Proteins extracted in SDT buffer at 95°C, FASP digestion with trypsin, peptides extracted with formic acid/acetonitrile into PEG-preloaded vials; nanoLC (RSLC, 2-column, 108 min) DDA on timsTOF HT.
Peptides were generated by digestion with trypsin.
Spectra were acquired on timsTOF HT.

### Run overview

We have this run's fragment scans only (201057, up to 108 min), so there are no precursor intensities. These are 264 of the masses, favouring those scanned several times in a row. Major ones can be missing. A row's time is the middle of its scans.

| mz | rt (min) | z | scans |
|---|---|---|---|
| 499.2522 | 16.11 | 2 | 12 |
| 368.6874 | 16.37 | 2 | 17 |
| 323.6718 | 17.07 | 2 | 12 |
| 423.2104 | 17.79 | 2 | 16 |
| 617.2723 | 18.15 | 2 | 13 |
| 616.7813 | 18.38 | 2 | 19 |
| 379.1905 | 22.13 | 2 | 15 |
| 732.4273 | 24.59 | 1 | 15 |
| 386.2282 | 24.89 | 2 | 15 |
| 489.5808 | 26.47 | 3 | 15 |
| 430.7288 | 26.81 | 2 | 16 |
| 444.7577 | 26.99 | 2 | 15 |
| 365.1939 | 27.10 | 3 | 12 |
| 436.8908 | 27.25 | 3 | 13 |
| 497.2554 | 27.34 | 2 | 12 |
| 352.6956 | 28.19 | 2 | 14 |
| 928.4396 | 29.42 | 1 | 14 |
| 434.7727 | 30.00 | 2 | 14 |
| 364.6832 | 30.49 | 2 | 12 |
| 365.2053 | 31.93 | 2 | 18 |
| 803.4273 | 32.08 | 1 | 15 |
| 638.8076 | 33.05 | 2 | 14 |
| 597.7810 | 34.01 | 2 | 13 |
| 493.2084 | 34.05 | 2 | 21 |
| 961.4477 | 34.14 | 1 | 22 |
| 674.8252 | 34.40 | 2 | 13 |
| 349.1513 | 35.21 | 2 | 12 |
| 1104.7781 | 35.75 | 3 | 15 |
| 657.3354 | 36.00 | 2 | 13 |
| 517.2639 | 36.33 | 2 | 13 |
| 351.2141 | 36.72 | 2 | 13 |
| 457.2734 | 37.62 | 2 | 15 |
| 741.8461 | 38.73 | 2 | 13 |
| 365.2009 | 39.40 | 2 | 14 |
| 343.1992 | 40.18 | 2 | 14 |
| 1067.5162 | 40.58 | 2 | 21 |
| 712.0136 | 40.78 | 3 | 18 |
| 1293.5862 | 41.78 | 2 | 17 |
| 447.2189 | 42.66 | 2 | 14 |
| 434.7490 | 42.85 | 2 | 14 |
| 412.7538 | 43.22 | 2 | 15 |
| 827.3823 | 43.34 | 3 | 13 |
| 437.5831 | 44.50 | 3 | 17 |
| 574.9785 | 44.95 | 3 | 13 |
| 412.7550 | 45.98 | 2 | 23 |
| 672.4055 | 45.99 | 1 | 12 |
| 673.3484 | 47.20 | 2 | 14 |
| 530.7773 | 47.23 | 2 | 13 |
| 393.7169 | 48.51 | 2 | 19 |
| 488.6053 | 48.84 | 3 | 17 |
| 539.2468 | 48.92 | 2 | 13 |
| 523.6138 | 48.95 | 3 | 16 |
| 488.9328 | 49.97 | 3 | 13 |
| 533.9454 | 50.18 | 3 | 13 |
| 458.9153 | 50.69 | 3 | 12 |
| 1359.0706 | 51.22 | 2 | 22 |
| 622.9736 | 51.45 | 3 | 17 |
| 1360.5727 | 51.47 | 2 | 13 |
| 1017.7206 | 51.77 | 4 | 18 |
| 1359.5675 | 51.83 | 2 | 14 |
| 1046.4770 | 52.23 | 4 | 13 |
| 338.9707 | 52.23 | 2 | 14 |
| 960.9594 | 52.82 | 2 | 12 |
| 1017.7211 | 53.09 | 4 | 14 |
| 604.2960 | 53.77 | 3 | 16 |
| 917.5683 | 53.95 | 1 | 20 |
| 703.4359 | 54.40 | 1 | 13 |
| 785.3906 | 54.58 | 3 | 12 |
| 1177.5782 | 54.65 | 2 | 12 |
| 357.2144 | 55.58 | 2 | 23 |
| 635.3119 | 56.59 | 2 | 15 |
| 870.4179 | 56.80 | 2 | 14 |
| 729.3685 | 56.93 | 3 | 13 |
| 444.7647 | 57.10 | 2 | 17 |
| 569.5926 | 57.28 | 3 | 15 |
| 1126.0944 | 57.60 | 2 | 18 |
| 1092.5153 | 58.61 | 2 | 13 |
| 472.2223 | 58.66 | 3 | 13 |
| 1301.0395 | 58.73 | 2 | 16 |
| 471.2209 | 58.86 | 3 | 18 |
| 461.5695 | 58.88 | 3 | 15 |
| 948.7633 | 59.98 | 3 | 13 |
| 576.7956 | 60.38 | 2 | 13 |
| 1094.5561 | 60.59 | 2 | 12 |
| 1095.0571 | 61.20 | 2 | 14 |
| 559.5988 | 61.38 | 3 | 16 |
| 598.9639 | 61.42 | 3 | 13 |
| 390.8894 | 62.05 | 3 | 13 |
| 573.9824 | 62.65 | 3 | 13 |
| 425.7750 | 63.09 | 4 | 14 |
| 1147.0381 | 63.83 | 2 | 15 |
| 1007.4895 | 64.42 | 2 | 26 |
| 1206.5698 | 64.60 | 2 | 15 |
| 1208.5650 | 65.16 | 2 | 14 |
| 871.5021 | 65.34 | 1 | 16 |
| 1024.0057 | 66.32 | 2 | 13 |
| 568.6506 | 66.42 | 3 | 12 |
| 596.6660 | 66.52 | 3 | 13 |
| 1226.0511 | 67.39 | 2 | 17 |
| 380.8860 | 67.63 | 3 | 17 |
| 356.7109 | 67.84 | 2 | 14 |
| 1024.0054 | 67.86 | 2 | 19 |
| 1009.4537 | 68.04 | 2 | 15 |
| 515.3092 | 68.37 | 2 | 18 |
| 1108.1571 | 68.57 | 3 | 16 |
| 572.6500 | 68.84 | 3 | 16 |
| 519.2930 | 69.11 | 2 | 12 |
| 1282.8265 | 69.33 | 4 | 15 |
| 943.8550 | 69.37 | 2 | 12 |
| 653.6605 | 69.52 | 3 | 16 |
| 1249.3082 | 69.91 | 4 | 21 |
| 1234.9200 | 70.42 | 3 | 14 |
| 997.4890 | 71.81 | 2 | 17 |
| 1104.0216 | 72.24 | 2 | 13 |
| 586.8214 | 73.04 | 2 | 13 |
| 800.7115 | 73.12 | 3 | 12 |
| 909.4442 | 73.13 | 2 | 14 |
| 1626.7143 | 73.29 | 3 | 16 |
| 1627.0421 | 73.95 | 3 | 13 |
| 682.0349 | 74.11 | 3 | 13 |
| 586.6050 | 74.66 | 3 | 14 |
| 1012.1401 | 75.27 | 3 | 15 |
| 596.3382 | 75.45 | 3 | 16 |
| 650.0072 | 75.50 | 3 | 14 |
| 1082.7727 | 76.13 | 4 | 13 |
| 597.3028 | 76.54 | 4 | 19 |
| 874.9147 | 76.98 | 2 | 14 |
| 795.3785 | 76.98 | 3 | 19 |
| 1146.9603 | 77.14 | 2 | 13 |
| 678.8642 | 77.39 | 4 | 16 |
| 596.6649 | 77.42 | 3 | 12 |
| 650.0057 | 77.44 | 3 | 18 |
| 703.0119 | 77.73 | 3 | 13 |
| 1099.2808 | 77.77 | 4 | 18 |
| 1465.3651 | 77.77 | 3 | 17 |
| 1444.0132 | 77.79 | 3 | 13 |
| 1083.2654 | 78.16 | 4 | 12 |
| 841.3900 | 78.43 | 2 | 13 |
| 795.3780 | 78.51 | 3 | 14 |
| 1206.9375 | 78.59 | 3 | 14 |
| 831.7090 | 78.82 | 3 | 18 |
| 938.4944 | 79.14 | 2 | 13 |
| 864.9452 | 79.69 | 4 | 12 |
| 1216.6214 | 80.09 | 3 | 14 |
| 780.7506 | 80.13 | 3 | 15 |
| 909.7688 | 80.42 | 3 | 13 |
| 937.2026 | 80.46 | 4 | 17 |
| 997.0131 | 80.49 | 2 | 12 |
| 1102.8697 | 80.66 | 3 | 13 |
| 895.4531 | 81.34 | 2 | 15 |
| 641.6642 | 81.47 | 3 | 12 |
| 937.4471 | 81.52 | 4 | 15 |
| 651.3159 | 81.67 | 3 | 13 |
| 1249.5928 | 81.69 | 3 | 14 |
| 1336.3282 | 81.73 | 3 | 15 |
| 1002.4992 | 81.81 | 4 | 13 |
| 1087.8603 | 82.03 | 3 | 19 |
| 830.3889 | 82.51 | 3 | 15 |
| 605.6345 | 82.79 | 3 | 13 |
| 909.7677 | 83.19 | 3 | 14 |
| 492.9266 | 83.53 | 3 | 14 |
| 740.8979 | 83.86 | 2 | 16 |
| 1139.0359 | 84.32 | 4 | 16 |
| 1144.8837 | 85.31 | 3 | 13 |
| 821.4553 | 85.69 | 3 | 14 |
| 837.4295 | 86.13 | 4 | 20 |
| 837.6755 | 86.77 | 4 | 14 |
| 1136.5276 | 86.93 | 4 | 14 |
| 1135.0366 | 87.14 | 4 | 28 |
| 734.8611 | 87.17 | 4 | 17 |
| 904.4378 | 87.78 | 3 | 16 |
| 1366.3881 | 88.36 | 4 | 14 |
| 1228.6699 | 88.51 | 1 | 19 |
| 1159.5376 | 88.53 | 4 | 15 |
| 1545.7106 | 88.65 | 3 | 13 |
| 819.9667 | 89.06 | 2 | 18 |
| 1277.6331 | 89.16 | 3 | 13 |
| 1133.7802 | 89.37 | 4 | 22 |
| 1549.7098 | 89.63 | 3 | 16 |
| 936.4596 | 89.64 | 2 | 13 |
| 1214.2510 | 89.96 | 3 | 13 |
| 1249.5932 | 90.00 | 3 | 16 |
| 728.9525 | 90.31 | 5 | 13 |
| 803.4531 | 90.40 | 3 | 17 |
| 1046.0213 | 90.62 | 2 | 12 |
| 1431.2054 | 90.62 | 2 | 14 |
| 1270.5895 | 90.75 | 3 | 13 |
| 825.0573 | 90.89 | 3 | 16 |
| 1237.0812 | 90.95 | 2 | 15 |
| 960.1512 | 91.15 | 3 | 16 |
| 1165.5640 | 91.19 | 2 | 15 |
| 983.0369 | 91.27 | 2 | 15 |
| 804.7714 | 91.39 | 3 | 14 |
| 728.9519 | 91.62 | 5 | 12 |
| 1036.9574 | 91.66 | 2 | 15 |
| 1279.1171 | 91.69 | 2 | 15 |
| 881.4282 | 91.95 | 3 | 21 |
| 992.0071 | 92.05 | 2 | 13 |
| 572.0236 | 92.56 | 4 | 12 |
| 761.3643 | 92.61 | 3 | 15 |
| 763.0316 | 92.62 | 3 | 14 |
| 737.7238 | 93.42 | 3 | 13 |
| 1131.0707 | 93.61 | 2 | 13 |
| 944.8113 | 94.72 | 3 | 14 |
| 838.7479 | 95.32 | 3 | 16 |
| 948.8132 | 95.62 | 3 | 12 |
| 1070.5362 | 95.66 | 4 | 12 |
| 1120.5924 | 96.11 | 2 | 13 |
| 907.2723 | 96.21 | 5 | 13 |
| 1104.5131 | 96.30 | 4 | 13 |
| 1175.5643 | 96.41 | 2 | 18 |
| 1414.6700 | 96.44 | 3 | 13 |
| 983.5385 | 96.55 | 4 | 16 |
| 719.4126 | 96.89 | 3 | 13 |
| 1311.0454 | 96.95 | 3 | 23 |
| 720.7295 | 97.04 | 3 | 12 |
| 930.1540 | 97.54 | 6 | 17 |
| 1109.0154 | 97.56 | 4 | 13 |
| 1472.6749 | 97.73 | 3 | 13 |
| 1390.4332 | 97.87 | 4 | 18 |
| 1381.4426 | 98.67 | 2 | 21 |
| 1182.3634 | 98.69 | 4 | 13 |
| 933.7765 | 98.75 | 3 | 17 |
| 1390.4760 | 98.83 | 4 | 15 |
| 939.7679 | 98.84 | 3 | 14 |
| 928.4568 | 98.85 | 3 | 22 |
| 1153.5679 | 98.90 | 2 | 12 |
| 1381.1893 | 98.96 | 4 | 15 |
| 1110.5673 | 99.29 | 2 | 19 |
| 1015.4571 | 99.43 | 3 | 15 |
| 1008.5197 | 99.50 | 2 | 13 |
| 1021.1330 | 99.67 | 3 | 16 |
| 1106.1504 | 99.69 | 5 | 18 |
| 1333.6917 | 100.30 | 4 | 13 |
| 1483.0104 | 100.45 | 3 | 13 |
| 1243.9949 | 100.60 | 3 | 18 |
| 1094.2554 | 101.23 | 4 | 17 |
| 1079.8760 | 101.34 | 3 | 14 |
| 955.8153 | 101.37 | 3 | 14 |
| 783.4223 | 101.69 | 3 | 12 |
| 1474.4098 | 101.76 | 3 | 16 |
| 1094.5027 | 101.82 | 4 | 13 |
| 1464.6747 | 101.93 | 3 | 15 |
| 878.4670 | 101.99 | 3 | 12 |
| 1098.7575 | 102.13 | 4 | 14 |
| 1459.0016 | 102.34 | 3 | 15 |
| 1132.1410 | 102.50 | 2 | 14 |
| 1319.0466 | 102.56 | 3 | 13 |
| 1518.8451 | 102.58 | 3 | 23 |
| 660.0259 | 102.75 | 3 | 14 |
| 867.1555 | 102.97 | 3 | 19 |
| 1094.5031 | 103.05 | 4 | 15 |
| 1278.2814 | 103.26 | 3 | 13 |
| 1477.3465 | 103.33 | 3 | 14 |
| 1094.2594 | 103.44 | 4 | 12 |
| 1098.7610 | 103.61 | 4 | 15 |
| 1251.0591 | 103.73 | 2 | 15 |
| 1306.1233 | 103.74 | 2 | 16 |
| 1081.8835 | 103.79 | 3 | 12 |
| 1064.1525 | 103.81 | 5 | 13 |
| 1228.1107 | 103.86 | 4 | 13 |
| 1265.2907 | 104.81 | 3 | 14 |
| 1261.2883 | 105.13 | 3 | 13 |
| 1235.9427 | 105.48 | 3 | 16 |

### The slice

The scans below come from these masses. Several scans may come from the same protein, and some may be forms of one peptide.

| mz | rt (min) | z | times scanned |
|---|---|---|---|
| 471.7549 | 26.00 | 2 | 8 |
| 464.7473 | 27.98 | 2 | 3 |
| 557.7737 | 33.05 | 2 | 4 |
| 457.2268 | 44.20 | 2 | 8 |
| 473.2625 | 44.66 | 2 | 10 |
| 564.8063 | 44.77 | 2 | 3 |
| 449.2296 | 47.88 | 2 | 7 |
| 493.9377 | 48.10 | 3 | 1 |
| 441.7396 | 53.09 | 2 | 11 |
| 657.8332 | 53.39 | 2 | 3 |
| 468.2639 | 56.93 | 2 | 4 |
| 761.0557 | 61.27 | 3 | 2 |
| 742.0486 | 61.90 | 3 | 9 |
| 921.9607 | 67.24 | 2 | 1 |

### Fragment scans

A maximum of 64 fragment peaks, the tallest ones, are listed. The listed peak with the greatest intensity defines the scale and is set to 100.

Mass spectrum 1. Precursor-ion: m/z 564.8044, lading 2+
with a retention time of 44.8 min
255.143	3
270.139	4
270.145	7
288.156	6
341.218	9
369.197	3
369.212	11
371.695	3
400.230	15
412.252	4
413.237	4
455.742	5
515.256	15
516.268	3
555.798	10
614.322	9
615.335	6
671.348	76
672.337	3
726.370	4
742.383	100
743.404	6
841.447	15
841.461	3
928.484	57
Proposed peptides:
- SLSVAGVDQPR (99%)
Annotated peaks:
400.230: y3
515.256: y4
614.322: y5
671.348: y6
742.383: y7
371.695: y7^2+
841.447: y8
928.484: y9
288.156: b3
255.143: y2-NH3
455.742: y9-H2O^2+
270.145: b3-H2O
369.212: b4-H2O
555.798: prec-H2O^2+

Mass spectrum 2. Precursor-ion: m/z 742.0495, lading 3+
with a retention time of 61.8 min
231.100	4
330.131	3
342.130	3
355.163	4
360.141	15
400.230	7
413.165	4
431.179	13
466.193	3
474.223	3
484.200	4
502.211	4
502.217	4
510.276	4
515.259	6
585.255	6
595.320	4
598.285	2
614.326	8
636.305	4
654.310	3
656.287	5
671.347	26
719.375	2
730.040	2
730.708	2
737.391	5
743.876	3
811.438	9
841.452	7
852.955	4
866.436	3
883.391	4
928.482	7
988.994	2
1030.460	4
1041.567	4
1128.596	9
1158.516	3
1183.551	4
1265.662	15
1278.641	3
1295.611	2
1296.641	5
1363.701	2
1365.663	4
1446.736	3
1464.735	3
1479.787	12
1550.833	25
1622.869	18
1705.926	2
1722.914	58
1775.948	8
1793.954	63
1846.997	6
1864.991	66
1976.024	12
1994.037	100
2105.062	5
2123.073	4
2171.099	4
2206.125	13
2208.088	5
Compared with scan 1, this peptide measures about 1095.53 Da heavier. The peaks in common include scan 1's y3, y4, y5, y6, y8 and y9.
Proposed peptides:
- TEEAATAATLHSLSVAGVDQPR (99%)
Annotated peaks:
400.230: y3
515.259: y4
614.326: y5
671.347: y6
841.452: y8
928.482: y9
1041.567: y10
1128.596: y11
1265.662: y12
1479.787: y14
1550.833: y15
811.438: y16^2+
1722.914: y17
1793.954: y18
1864.991: y19
1994.037: y20
2123.073: y21
231.100: b2
360.141: b3
431.179: b4
502.217: b5
1183.551: b12
1296.641: b13
852.955: y17-H2O^2+
1775.948: y18-H2O
1846.997: y19-H2O
1976.024: y20-H2O
988.994: y20-NH3^2+
2105.062: y21-H2O
342.130: b3-H2O
413.165: b4-H2O
484.200: b5-H2O
585.255: b6-H2O
656.287: b7-H2O
1278.641: b13-H2O
1365.663: b14-H2O
1464.735: b15-H2O
474.223: a5
330.131: int. EEA

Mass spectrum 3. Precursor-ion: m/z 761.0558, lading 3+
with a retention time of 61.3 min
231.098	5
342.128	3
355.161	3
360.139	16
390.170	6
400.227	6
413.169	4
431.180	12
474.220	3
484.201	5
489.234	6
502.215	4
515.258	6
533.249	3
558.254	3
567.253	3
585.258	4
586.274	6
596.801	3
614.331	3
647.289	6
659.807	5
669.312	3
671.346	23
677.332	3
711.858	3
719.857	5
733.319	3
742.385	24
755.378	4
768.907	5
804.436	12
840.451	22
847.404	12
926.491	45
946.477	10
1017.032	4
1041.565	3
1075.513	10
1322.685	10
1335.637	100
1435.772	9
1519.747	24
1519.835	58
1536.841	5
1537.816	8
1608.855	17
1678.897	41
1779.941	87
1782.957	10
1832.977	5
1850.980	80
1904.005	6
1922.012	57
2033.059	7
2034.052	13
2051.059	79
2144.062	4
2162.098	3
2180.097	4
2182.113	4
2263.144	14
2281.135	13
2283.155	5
Relative to scan 2, the neutral mass is about 57.02 Da heavier. Recurring here: scan 2's b3, b4, b5, y3, y4, y5, y6 and y10. Shifted by that mass: that scan's y12 to 1322.685, y17 to 1779.941, y18 to 1850.980, y19 to 1922.012, y20 to 2051.059.
Proposed peptides:
- TEEAATAATLH(+57.02)SLSVAGVDQPR (75%)
Annotated peaks:
400.227: y3
515.258: y4
614.331: y5
671.346: y6
742.385: y7
1041.565: y10
1322.685: y12
1435.772: y13
1536.841: y14
768.907: y14^2+
804.436: y15^2+
1678.897: y16
1779.941: y17
1850.980: y18
1922.012: y19
2051.059: y20
2180.097: y21
231.098: b2
360.139: b3
431.180: b4
502.215: b5
677.332: b13^2+
1832.977: y18-H2O
1904.005: y19-H2O
2033.059: y20-H2O
2034.052: y20-NH3
1017.032: y20-H2O^2+
2162.098: y21-H2O
342.128: b3-H2O
413.169: b4-H2O
484.201: b5-H2O
585.258: b6-H2O
1335.637: b13-H2O
711.858: b14-H2O^2+
474.220: a5
755.378: prec-NH3^3+
2281.135: prec

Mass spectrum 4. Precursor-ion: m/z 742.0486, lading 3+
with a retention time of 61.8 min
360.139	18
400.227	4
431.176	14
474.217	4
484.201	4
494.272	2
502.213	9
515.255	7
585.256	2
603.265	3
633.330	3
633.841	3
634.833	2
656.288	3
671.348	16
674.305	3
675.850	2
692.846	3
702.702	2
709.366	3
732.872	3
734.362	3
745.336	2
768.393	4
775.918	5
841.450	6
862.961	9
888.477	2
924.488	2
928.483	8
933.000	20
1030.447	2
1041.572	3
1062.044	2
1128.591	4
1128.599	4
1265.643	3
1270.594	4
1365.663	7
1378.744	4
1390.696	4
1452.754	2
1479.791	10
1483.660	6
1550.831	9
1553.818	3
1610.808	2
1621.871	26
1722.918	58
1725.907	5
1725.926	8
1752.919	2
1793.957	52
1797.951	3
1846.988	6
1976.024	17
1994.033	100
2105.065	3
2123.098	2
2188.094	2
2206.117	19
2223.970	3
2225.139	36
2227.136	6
The same precursor as scan 2 and at about the same time. The peaks in common include scan 2's y11, y12, y14, y15, y17, y18, y20 and y21.
Proposed peptides:
- TEEAATAATLHSLSVAGVDQPR (99%)
Annotated peaks:
400.227: y3
515.255: y4
671.348: y6
841.450: y8
928.483: y9
1041.572: y10
1128.599: y11
1265.643: y12
633.330: y12^2+
1378.744: y13
1479.791: y14
1550.831: y15
775.918: y15^2+
1621.871: y16
1722.918: y17
1793.957: y18
933.000: y19^2+
1994.033: y20
2123.098: y21
1062.044: y21^2+
360.139: b3
431.176: b4
502.213: b5
603.265: b6
674.305: b7
745.336: b8
1610.808: b17
888.477: y18-H2O^2+
1846.988: y19-H2O
924.488: y19-NH3^2+
1976.024: y20-H2O
2105.065: y21-H2O
484.201: b5-H2O
585.256: b6-H2O
656.288: b7-H2O
1365.663: b14-H2O
732.872: b15-H2O^2+
768.393: b16-H2O^2+
474.217: a5

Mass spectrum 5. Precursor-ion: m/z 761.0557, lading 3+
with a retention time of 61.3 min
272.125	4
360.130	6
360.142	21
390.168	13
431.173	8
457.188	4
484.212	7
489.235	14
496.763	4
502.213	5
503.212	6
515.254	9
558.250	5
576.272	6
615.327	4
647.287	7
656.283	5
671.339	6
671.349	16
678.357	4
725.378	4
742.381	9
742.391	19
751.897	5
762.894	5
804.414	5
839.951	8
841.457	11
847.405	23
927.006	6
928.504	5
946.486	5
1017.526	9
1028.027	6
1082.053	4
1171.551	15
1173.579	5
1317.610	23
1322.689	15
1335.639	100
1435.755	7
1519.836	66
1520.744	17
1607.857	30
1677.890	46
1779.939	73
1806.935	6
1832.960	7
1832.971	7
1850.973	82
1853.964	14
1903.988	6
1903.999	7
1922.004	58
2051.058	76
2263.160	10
Relative to scan 2, the neutral mass is about 57.02 Da heavier. Shared peaks include that scan's b3, b4, b5, y4, y6 and y8. Shifted by that mass, divided by the ion's charge: that scan's y12 to 1322.689, y15 to 1607.857, y16^2+ to 839.951, y17 to 1779.939, y18 to 1850.973.
Proposed peptides:
- TEEAATAATLH(+57.02)SLSVAGVDQPR (70%)
Annotated peaks:
515.254: y4
671.349: y6
742.381: y7
841.457: y8
1322.689: y12
1435.755: y13
1607.857: y15
804.414: y15^2+
839.951: y16^2+
1779.939: y17
1850.973: y18
1922.004: y19
2051.058: y20
360.142: b3
431.173: b4
502.213: b5
1832.960: y18-H2O
1903.999: y19-H2O
1017.526: y20-NH3^2+
1082.053: y21-NH3^2+
484.212: b5-H2O
656.283: b7-H2O
1335.639: b13-H2O
272.125: int. EAA

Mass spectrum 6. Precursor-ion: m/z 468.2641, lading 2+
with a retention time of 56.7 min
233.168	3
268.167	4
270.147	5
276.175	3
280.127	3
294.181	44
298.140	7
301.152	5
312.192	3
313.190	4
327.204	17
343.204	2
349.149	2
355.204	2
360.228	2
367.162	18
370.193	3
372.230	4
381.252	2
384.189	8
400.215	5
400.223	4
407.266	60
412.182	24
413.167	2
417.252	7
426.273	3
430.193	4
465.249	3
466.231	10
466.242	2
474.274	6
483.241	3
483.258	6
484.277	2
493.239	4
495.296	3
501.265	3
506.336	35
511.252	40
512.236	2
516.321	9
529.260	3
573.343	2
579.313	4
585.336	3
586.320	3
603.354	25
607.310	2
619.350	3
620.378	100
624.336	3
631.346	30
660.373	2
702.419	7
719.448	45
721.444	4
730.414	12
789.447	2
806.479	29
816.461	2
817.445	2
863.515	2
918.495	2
Proposed peptides:
- ESVNVLFK (99%)
Annotated peaks:
294.181: y2
407.266: y3
506.336: y4
620.378: y5
719.448: y6
360.228: y6^2+
806.479: y7
430.193: b4
529.260: b5
603.354: y5-NH3
702.419: y6-NH3
789.447: y7-NH3
298.140: b3-H2O
412.182: b4-H2O
413.167: b4-NH3
511.252: b5-H2O
512.236: b5-NH3
624.336: b6-H2O
501.265: a5
301.152: int. SVN
313.190: int. VNV
327.204: int. NVL
400.223: int. SVNV
426.273: int. VNVL
474.274: int. NVLF

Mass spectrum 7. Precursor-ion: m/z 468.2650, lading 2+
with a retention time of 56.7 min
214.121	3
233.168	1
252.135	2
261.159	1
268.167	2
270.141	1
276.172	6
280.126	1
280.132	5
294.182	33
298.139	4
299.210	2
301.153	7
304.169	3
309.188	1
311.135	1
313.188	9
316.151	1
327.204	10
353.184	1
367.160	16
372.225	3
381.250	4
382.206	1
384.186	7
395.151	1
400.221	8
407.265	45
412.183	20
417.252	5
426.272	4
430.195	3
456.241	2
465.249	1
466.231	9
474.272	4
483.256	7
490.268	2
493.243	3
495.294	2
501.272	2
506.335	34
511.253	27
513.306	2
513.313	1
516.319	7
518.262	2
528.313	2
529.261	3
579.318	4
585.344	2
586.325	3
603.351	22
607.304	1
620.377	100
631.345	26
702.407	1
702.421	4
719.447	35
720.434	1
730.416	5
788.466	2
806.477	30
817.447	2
The same precursor as scan 6 and at about the same time. Recurring here: that scan's b4, b5, y2, y3, y4, y5, y6 and y7.
Proposed peptides:
- ESVNVLFK (99%)
Annotated peaks:
294.182: y2
407.265: y3
506.335: y4
620.377: y5
719.447: y6
806.477: y7
316.151: b3
430.195: b4
529.261: b5
276.172: y2-H2O
603.351: y5-NH3
702.421: y6-NH3
788.466: y7-H2O
298.139: b3-H2O
412.183: b4-H2O
511.253: b5-H2O
214.121: int. VN
261.159: int. LF
301.153: int. SVN
313.188: int. VNV
327.204: int. NVL
400.221: int. SVNV
426.272: int. VNVL
474.272: int. NVLF

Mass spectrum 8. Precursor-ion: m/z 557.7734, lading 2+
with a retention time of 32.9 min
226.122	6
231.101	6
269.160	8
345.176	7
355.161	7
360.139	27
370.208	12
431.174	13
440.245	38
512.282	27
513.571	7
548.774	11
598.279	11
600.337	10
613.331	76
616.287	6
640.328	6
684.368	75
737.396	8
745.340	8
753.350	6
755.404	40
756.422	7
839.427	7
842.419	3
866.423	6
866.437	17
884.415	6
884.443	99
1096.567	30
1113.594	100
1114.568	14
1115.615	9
Compared with scan 4, this peptide measures about 1109.59 Da lighter. The peaks in common include that scan's b3, b4 and b8. Moved by the same mass: that scan's y13 to 269.160 (y2 here), y14 to 370.208 (y3 here), y16 to 512.282 (y5 here), y17 to 613.331 (y6 here), y18 to 684.368 (y7 here).
Proposed peptides:
- TEEAATAATLH (99%)
Annotated peaks:
269.160: y2
370.208: y3
512.282: y5
613.331: y6
684.368: y7
755.404: y8
884.443: y9
231.101: b2
360.139: b3
431.174: b4
745.340: b8
737.396: y8-H2O
866.437: y9-H2O
345.176: int. TAAT

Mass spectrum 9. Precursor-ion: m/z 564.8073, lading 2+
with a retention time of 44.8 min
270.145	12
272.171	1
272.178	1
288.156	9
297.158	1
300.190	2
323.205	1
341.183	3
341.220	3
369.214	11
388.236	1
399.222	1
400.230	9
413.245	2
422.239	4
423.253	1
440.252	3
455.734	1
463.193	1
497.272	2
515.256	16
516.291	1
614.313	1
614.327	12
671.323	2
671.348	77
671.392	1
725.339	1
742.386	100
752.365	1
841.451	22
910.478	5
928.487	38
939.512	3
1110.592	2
Same precursor as scan 1 and at about the same time. Shared peaks include that scan's b3, y3, y4, y5, y6, y7, y8 and y9.
Proposed peptides:
- SLSVAGVDQPR (99%)
Annotated peaks:
272.171: y2
400.230: y3
515.256: y4
614.327: y5
671.348: y6
742.386: y7
841.451: y8
928.487: y9
288.156: b3
910.478: y9-H2O
455.734: y9-H2O^2+
270.145: b3-H2O
369.214: b4-H2O
440.252: b5-H2O
497.272: b6-H2O
300.190: int. LSV

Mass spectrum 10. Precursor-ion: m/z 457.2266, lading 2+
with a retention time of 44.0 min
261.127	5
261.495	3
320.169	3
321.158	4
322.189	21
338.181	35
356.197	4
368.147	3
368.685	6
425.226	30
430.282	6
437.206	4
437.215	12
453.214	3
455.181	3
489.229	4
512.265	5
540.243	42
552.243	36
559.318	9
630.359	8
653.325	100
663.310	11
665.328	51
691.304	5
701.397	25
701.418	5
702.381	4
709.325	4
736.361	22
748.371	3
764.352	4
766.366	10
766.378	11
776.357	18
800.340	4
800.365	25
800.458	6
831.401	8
Proposed peptides:
- LM(+15.99)ISDYR (99%)
Annotated peaks:
338.181: y2
453.214: y3
540.243: y4
653.325: y5
800.365: y6
261.127: b2
321.158: y2-NH3
736.361: y6-CH4SO
356.197: b3-H2O
425.226: prec-CH4SO^2+

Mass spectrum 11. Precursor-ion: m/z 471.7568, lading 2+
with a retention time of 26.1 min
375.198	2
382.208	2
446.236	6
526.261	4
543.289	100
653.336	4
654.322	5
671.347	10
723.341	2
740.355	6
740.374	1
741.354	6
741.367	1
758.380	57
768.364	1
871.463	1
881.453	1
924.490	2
Proposed peptides:
- ALSQPAAER (50%)
- AISQPAAER (50%)
Leucine and isoleucine cannot be told apart here.
Annotated peaks for the leading candidate:
375.198: y3
446.236: y4
543.289: y5
671.347: y6
758.380: y7
871.463: y8
526.261: y5-NH3
653.336: y6-H2O
654.322: y6-NH3
740.374: y7-H2O
741.354: y7-NH3
382.208: b4-H2O

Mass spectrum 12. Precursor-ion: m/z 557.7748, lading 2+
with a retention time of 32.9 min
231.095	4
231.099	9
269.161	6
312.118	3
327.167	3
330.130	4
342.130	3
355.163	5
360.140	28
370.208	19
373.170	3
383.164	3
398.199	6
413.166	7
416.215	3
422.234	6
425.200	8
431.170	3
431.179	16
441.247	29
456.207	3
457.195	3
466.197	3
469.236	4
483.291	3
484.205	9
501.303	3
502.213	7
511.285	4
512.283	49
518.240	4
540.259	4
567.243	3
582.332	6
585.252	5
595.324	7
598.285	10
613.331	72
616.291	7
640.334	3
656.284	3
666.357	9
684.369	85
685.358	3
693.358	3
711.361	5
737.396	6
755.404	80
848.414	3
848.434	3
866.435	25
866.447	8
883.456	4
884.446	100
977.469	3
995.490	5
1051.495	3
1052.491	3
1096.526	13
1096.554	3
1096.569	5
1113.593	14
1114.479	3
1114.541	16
Same precursor as scan 8 and at about the same time. The peaks in common include scan 8's b4, y2, y3, y5, y6, y7, y8 and y9.
Proposed peptides:
- TEEAATAATLH (99%)
Annotated peaks:
269.161: y2
370.208: y3
441.247: y4
512.283: y5
613.331: y6
684.369: y7
755.404: y8
884.446: y9
231.099: b2
360.140: b3
431.179: b4
502.213: b5
595.324: y6-H2O
666.357: y7-H2O
737.396: y8-H2O
866.435: y9-H2O
995.490: y10-H2O
342.130: b3-H2O
413.166: b4-H2O
484.205: b5-H2O
585.252: b6-H2O
656.284: b7-H2O
1114.541: prec
312.118: int. EEA-H2O
330.130: int. EEA
373.170: int. EAAT

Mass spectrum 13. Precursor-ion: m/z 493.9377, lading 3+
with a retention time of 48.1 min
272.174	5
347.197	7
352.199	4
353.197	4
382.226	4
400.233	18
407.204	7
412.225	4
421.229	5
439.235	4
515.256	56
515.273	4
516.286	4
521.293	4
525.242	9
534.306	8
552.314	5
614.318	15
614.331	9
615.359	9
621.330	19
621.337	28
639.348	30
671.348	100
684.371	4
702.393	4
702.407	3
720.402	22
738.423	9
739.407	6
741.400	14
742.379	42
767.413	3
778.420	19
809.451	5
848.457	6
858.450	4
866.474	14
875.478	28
Compared with scan 9, this peptide measures about 351.19 Da heavier. The peaks in common include that scan's y2, y3, y4, y5, y6 and y7. Moved by the same mass: that scan's b3 to 639.348 (b6 here).
Proposed peptides:
- TLHSLSVAGVDQPR (99%)
Annotated peaks:
272.174: y2
400.233: y3
515.256: y4
614.331: y5
671.348: y6
742.379: y7
421.229: y8^2+
521.293: y10^2+
352.199: b3
439.235: b4
552.314: b5
639.348: b6
738.423: b7
809.451: b8
866.474: b9
412.225: y8-H2O^2+
534.306: b5-H2O
621.337: b6-H2O
720.402: b7-H2O
848.457: b9-H2O

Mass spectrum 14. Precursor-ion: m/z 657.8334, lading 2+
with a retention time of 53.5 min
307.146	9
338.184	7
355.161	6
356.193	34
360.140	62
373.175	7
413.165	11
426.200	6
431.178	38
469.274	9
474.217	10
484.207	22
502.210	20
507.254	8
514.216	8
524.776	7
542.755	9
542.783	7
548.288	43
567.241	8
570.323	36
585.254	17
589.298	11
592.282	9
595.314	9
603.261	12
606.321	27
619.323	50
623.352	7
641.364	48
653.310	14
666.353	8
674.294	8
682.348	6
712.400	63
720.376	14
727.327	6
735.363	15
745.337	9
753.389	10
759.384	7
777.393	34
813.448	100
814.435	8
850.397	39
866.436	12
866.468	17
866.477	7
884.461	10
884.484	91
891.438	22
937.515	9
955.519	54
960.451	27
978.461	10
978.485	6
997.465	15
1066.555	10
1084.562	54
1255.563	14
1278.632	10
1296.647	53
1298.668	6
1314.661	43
Relative to scan 12, this peptide measures about 200.12 Da heavier. Recurring here: that scan's b3, b4 and b5. Shifted by that mass: scan 12's y2 to 469.274 (y4 here), y3 to 570.323 (y5 here), y4 to 641.364 (y6 here), y5 to 712.400 (y7 here), y6 to 813.448 (y8 here).
Proposed peptides:
- TEEAATAATLHSL (99%)
Annotated peaks:
356.193: y3
469.274: y4
570.323: y5
641.364: y6
712.400: y7
813.448: y8
884.484: y9
955.519: y10
1084.562: y11
542.783: y11^2+
360.140: b3
431.178: b4
502.210: b5
603.261: b6
674.294: b7
745.337: b8
592.282: b12^2+
338.184: y3-H2O
623.352: y6-H2O
866.477: y9-H2O
937.515: y10-H2O
1066.555: y11-H2O
413.165: b4-H2O
484.207: b5-H2O
585.254: b6-H2O
727.327: b8-H2O
474.217: a5

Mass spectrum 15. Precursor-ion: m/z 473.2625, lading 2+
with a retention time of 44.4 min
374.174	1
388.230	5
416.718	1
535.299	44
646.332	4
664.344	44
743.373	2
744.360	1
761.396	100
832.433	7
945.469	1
Proposed peptides:
- IAPEFVNR (99%)
Annotated peaks:
388.230: y3
535.299: y4
664.344: y5
761.396: y6
832.433: y7
416.718: y7^2+
646.332: y5-H2O
744.360: y6-NH3
374.174: int. PEF

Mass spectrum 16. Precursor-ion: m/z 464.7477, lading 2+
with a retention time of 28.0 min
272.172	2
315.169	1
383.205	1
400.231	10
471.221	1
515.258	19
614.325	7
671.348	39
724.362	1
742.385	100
Relative to scan 1, this peptide measures about 200.11 Da lighter. Shared peaks include that scan's y3, y4, y5, y6 and y7.
Proposed peptides:
- SVAGVDQPR (99%)
Annotated peaks:
272.172: y2
400.231: y3
515.258: y4
614.325: y5
671.348: y6
742.385: y7
315.169: b4
383.205: y3-NH3

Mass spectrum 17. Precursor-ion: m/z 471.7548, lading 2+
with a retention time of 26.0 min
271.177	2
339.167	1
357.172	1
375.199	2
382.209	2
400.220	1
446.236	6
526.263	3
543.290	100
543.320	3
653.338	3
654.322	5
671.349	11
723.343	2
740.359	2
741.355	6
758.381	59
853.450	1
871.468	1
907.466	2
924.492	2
Proposed peptides:
- ALSQPAAER (50%)
- AISQPAAER (50%)
Leucine and isoleucine cannot be told apart here.
Annotated peaks for the leading candidate:
375.199: y3
446.236: y4
543.290: y5
671.349: y6
758.381: y7
871.468: y8
400.220: b4
526.263: y5-NH3
653.338: y6-H2O
654.322: y6-NH3
741.355: y7-NH3
853.450: y8-H2O
382.209: b4-H2O

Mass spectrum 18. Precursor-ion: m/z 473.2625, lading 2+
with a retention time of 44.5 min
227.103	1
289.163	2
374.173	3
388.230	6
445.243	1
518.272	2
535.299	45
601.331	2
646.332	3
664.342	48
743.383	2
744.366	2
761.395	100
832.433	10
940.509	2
Same precursor as scan 15 and at about the same time. Recurring here: that scan's y3, y4, y5, y6 and y7.
Proposed peptides:
- IAPEFVNR (99%)
Annotated peaks:
289.163: y2
388.230: y3
535.299: y4
664.342: y5
761.395: y6
832.433: y7
518.272: y4-NH3
646.332: y5-H2O
743.383: y6-H2O
744.366: y6-NH3
227.103: int. PE
374.173: int. PEF

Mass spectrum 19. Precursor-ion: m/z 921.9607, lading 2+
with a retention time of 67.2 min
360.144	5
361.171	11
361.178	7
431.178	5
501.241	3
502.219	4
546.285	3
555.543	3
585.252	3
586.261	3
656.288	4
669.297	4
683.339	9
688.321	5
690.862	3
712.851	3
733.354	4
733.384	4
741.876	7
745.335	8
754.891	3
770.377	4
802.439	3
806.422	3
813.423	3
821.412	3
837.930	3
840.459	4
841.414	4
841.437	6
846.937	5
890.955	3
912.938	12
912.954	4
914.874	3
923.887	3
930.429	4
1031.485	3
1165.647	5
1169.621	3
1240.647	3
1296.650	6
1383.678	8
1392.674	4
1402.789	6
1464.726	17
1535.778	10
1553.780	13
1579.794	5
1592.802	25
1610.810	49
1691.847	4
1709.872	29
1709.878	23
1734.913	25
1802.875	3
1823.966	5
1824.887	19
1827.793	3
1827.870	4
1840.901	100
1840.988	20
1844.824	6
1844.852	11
Compared with scan 4, the neutral mass is about 381.22 Da lighter. Recurring here: scan 4's b3, b4, b5, b8 and b17. Moved by the same mass: that scan's y15 to 1169.621 (y12 here), y16 to 1240.647 (y13 here).
Proposed peptides:
- TEEAATAATLHSLSVAGVD (99%)
Annotated peaks:
361.171: y4
1169.621: y12
1240.647: y13
360.144: b3
431.178: b4
502.219: b5
745.335: b8
1296.650: b13
1383.678: b14
741.876: b15^2+
1553.780: b16
1610.810: b17
1709.872: b18
733.384: y16-H2O^2+
585.252: b6-H2O
656.288: b7-H2O
683.339: b14-H2O^2+
1464.726: b15-H2O
1535.778: b16-H2O
1592.802: b17-H2O
1691.847: b18-H2O
912.954: prec-H2O^2+

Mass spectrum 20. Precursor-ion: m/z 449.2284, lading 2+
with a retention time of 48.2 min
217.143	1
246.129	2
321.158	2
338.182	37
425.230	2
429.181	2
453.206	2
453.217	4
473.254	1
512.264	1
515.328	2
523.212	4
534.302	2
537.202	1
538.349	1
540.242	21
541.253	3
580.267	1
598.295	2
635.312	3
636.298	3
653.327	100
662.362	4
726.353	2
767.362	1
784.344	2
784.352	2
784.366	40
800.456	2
Against scan 10, this peptide measures about 16.00 Da lighter. Recurring here: that scan's y2, y3, y4 and y5. Moved by the same mass: scan 10's y6 to 784.366.
Proposed peptides:
- LMISDYR (99%)
Annotated peaks:
338.182: y2
453.206: y3
540.242: y4
653.327: y5
784.366: y6
321.158: y2-NH3
523.212: y4-NH3
635.312: y5-H2O
636.298: y5-NH3

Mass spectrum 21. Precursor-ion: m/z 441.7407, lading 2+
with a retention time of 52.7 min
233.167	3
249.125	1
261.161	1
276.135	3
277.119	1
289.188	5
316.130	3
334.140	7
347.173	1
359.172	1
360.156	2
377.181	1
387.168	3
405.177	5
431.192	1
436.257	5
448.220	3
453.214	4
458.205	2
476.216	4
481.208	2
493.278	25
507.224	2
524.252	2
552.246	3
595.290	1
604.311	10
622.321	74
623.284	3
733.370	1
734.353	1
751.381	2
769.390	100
Proposed peptides:
- IFEGFAAK (99%)
Annotated peaks:
289.188: y3
436.257: y4
493.278: y5
622.321: y6
769.390: y7
261.161: b2
604.311: y6-H2O
751.381: y7-H2O
233.167: a2
249.125: int. FE-CO
276.135: int. GFA
277.119: int. FE
316.130: int. FEG-H2O
334.140: int. FEG
347.173: int. GFAA
405.177: int. EGFA
481.208: int. FEGF

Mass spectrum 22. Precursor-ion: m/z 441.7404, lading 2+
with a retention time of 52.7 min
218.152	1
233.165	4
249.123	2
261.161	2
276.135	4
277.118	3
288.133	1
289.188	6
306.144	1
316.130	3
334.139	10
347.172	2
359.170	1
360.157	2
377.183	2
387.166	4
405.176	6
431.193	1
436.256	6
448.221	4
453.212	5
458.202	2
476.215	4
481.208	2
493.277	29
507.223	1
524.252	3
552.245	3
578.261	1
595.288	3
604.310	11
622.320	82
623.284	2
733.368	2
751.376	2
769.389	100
Same precursor as scan 21 and at about the same time. Recurring here: scan 21's b2, y3, y4, y5, y6 and y7.
Proposed peptides:
- IFEGFAAK (99%)
Annotated peaks:
218.152: y2
289.188: y3
436.256: y4
493.277: y5
622.320: y6
769.389: y7
261.161: b2
604.310: y6-H2O
751.376: y7-H2O
233.165: a2
249.123: int. FE-CO
276.135: int. GFA
277.118: int. FE
316.130: int. FEG-H2O
334.139: int. FEG
347.172: int. GFAA
405.176: int. EGFA
481.208: int. FEGF

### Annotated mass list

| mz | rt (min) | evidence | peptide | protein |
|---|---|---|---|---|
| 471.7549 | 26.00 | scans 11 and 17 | ALSQPAAER (I or L uncertain) | Minor capsid protein (A0A6M4B9U3) |
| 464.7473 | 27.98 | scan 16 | SVAGVDQPR | Minor capsid protein (A0A6M4B9U3) |
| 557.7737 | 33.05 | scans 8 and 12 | TEEAATAATLH | Minor capsid protein (A0A6M4B9U3) |
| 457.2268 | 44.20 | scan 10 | LM(+15.99)ISDYR | Minor capsid protein (A0A6M4B9U3) |
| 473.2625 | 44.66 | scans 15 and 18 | IAPEFVNR | Minor capsid protein (A0A6M4B9U3) |
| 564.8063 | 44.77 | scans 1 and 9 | SLSVAGVDQPR | Minor capsid protein (A0A6M4B9U3) |
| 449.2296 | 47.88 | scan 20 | LMISDYR | Minor capsid protein (A0A6M4B9U3) |
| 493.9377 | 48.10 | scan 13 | TLHSLSVAGVDQPR | Minor capsid protein (A0A6M4B9U3) |
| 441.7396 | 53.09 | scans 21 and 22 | IFEGFAAK | Minor capsid protein (A0A6M4B9U3) |
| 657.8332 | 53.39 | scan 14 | TEEAATAATLHSL | Minor capsid protein (A0A6M4B9U3) |
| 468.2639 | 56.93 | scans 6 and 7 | ESVNVLFK | Minor capsid protein (A0A6M4B9U3) |
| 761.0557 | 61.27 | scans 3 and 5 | TEEAATAATLH(+57.02)SLSVAGVDQPR (uncertain) | Minor capsid protein (A0A6M4B9U3), if the peptide is right |
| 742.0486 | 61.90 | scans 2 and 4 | TEEAATAATLHSLSVAGVDQPR | Minor capsid protein (A0A6M4B9U3) |
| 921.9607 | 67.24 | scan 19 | TEEAATAATLHSLSVAGVD | Minor capsid protein (A0A6M4B9U3) |

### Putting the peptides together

- Scans 1, 2, 4, 6, 7, 8, 9, 10, 11, 12, 13, 14, 15, 16, 17, 18, 19, 20, 21 and 22: 12 peptides of Minor capsid protein (A0A6M4B9U3, Pseudomonas phage Epa15). These scans cover residues 43-49, 55-63, 69-76 and 89-126 of its 278 residues. Scans 3 and 5 may belong here too.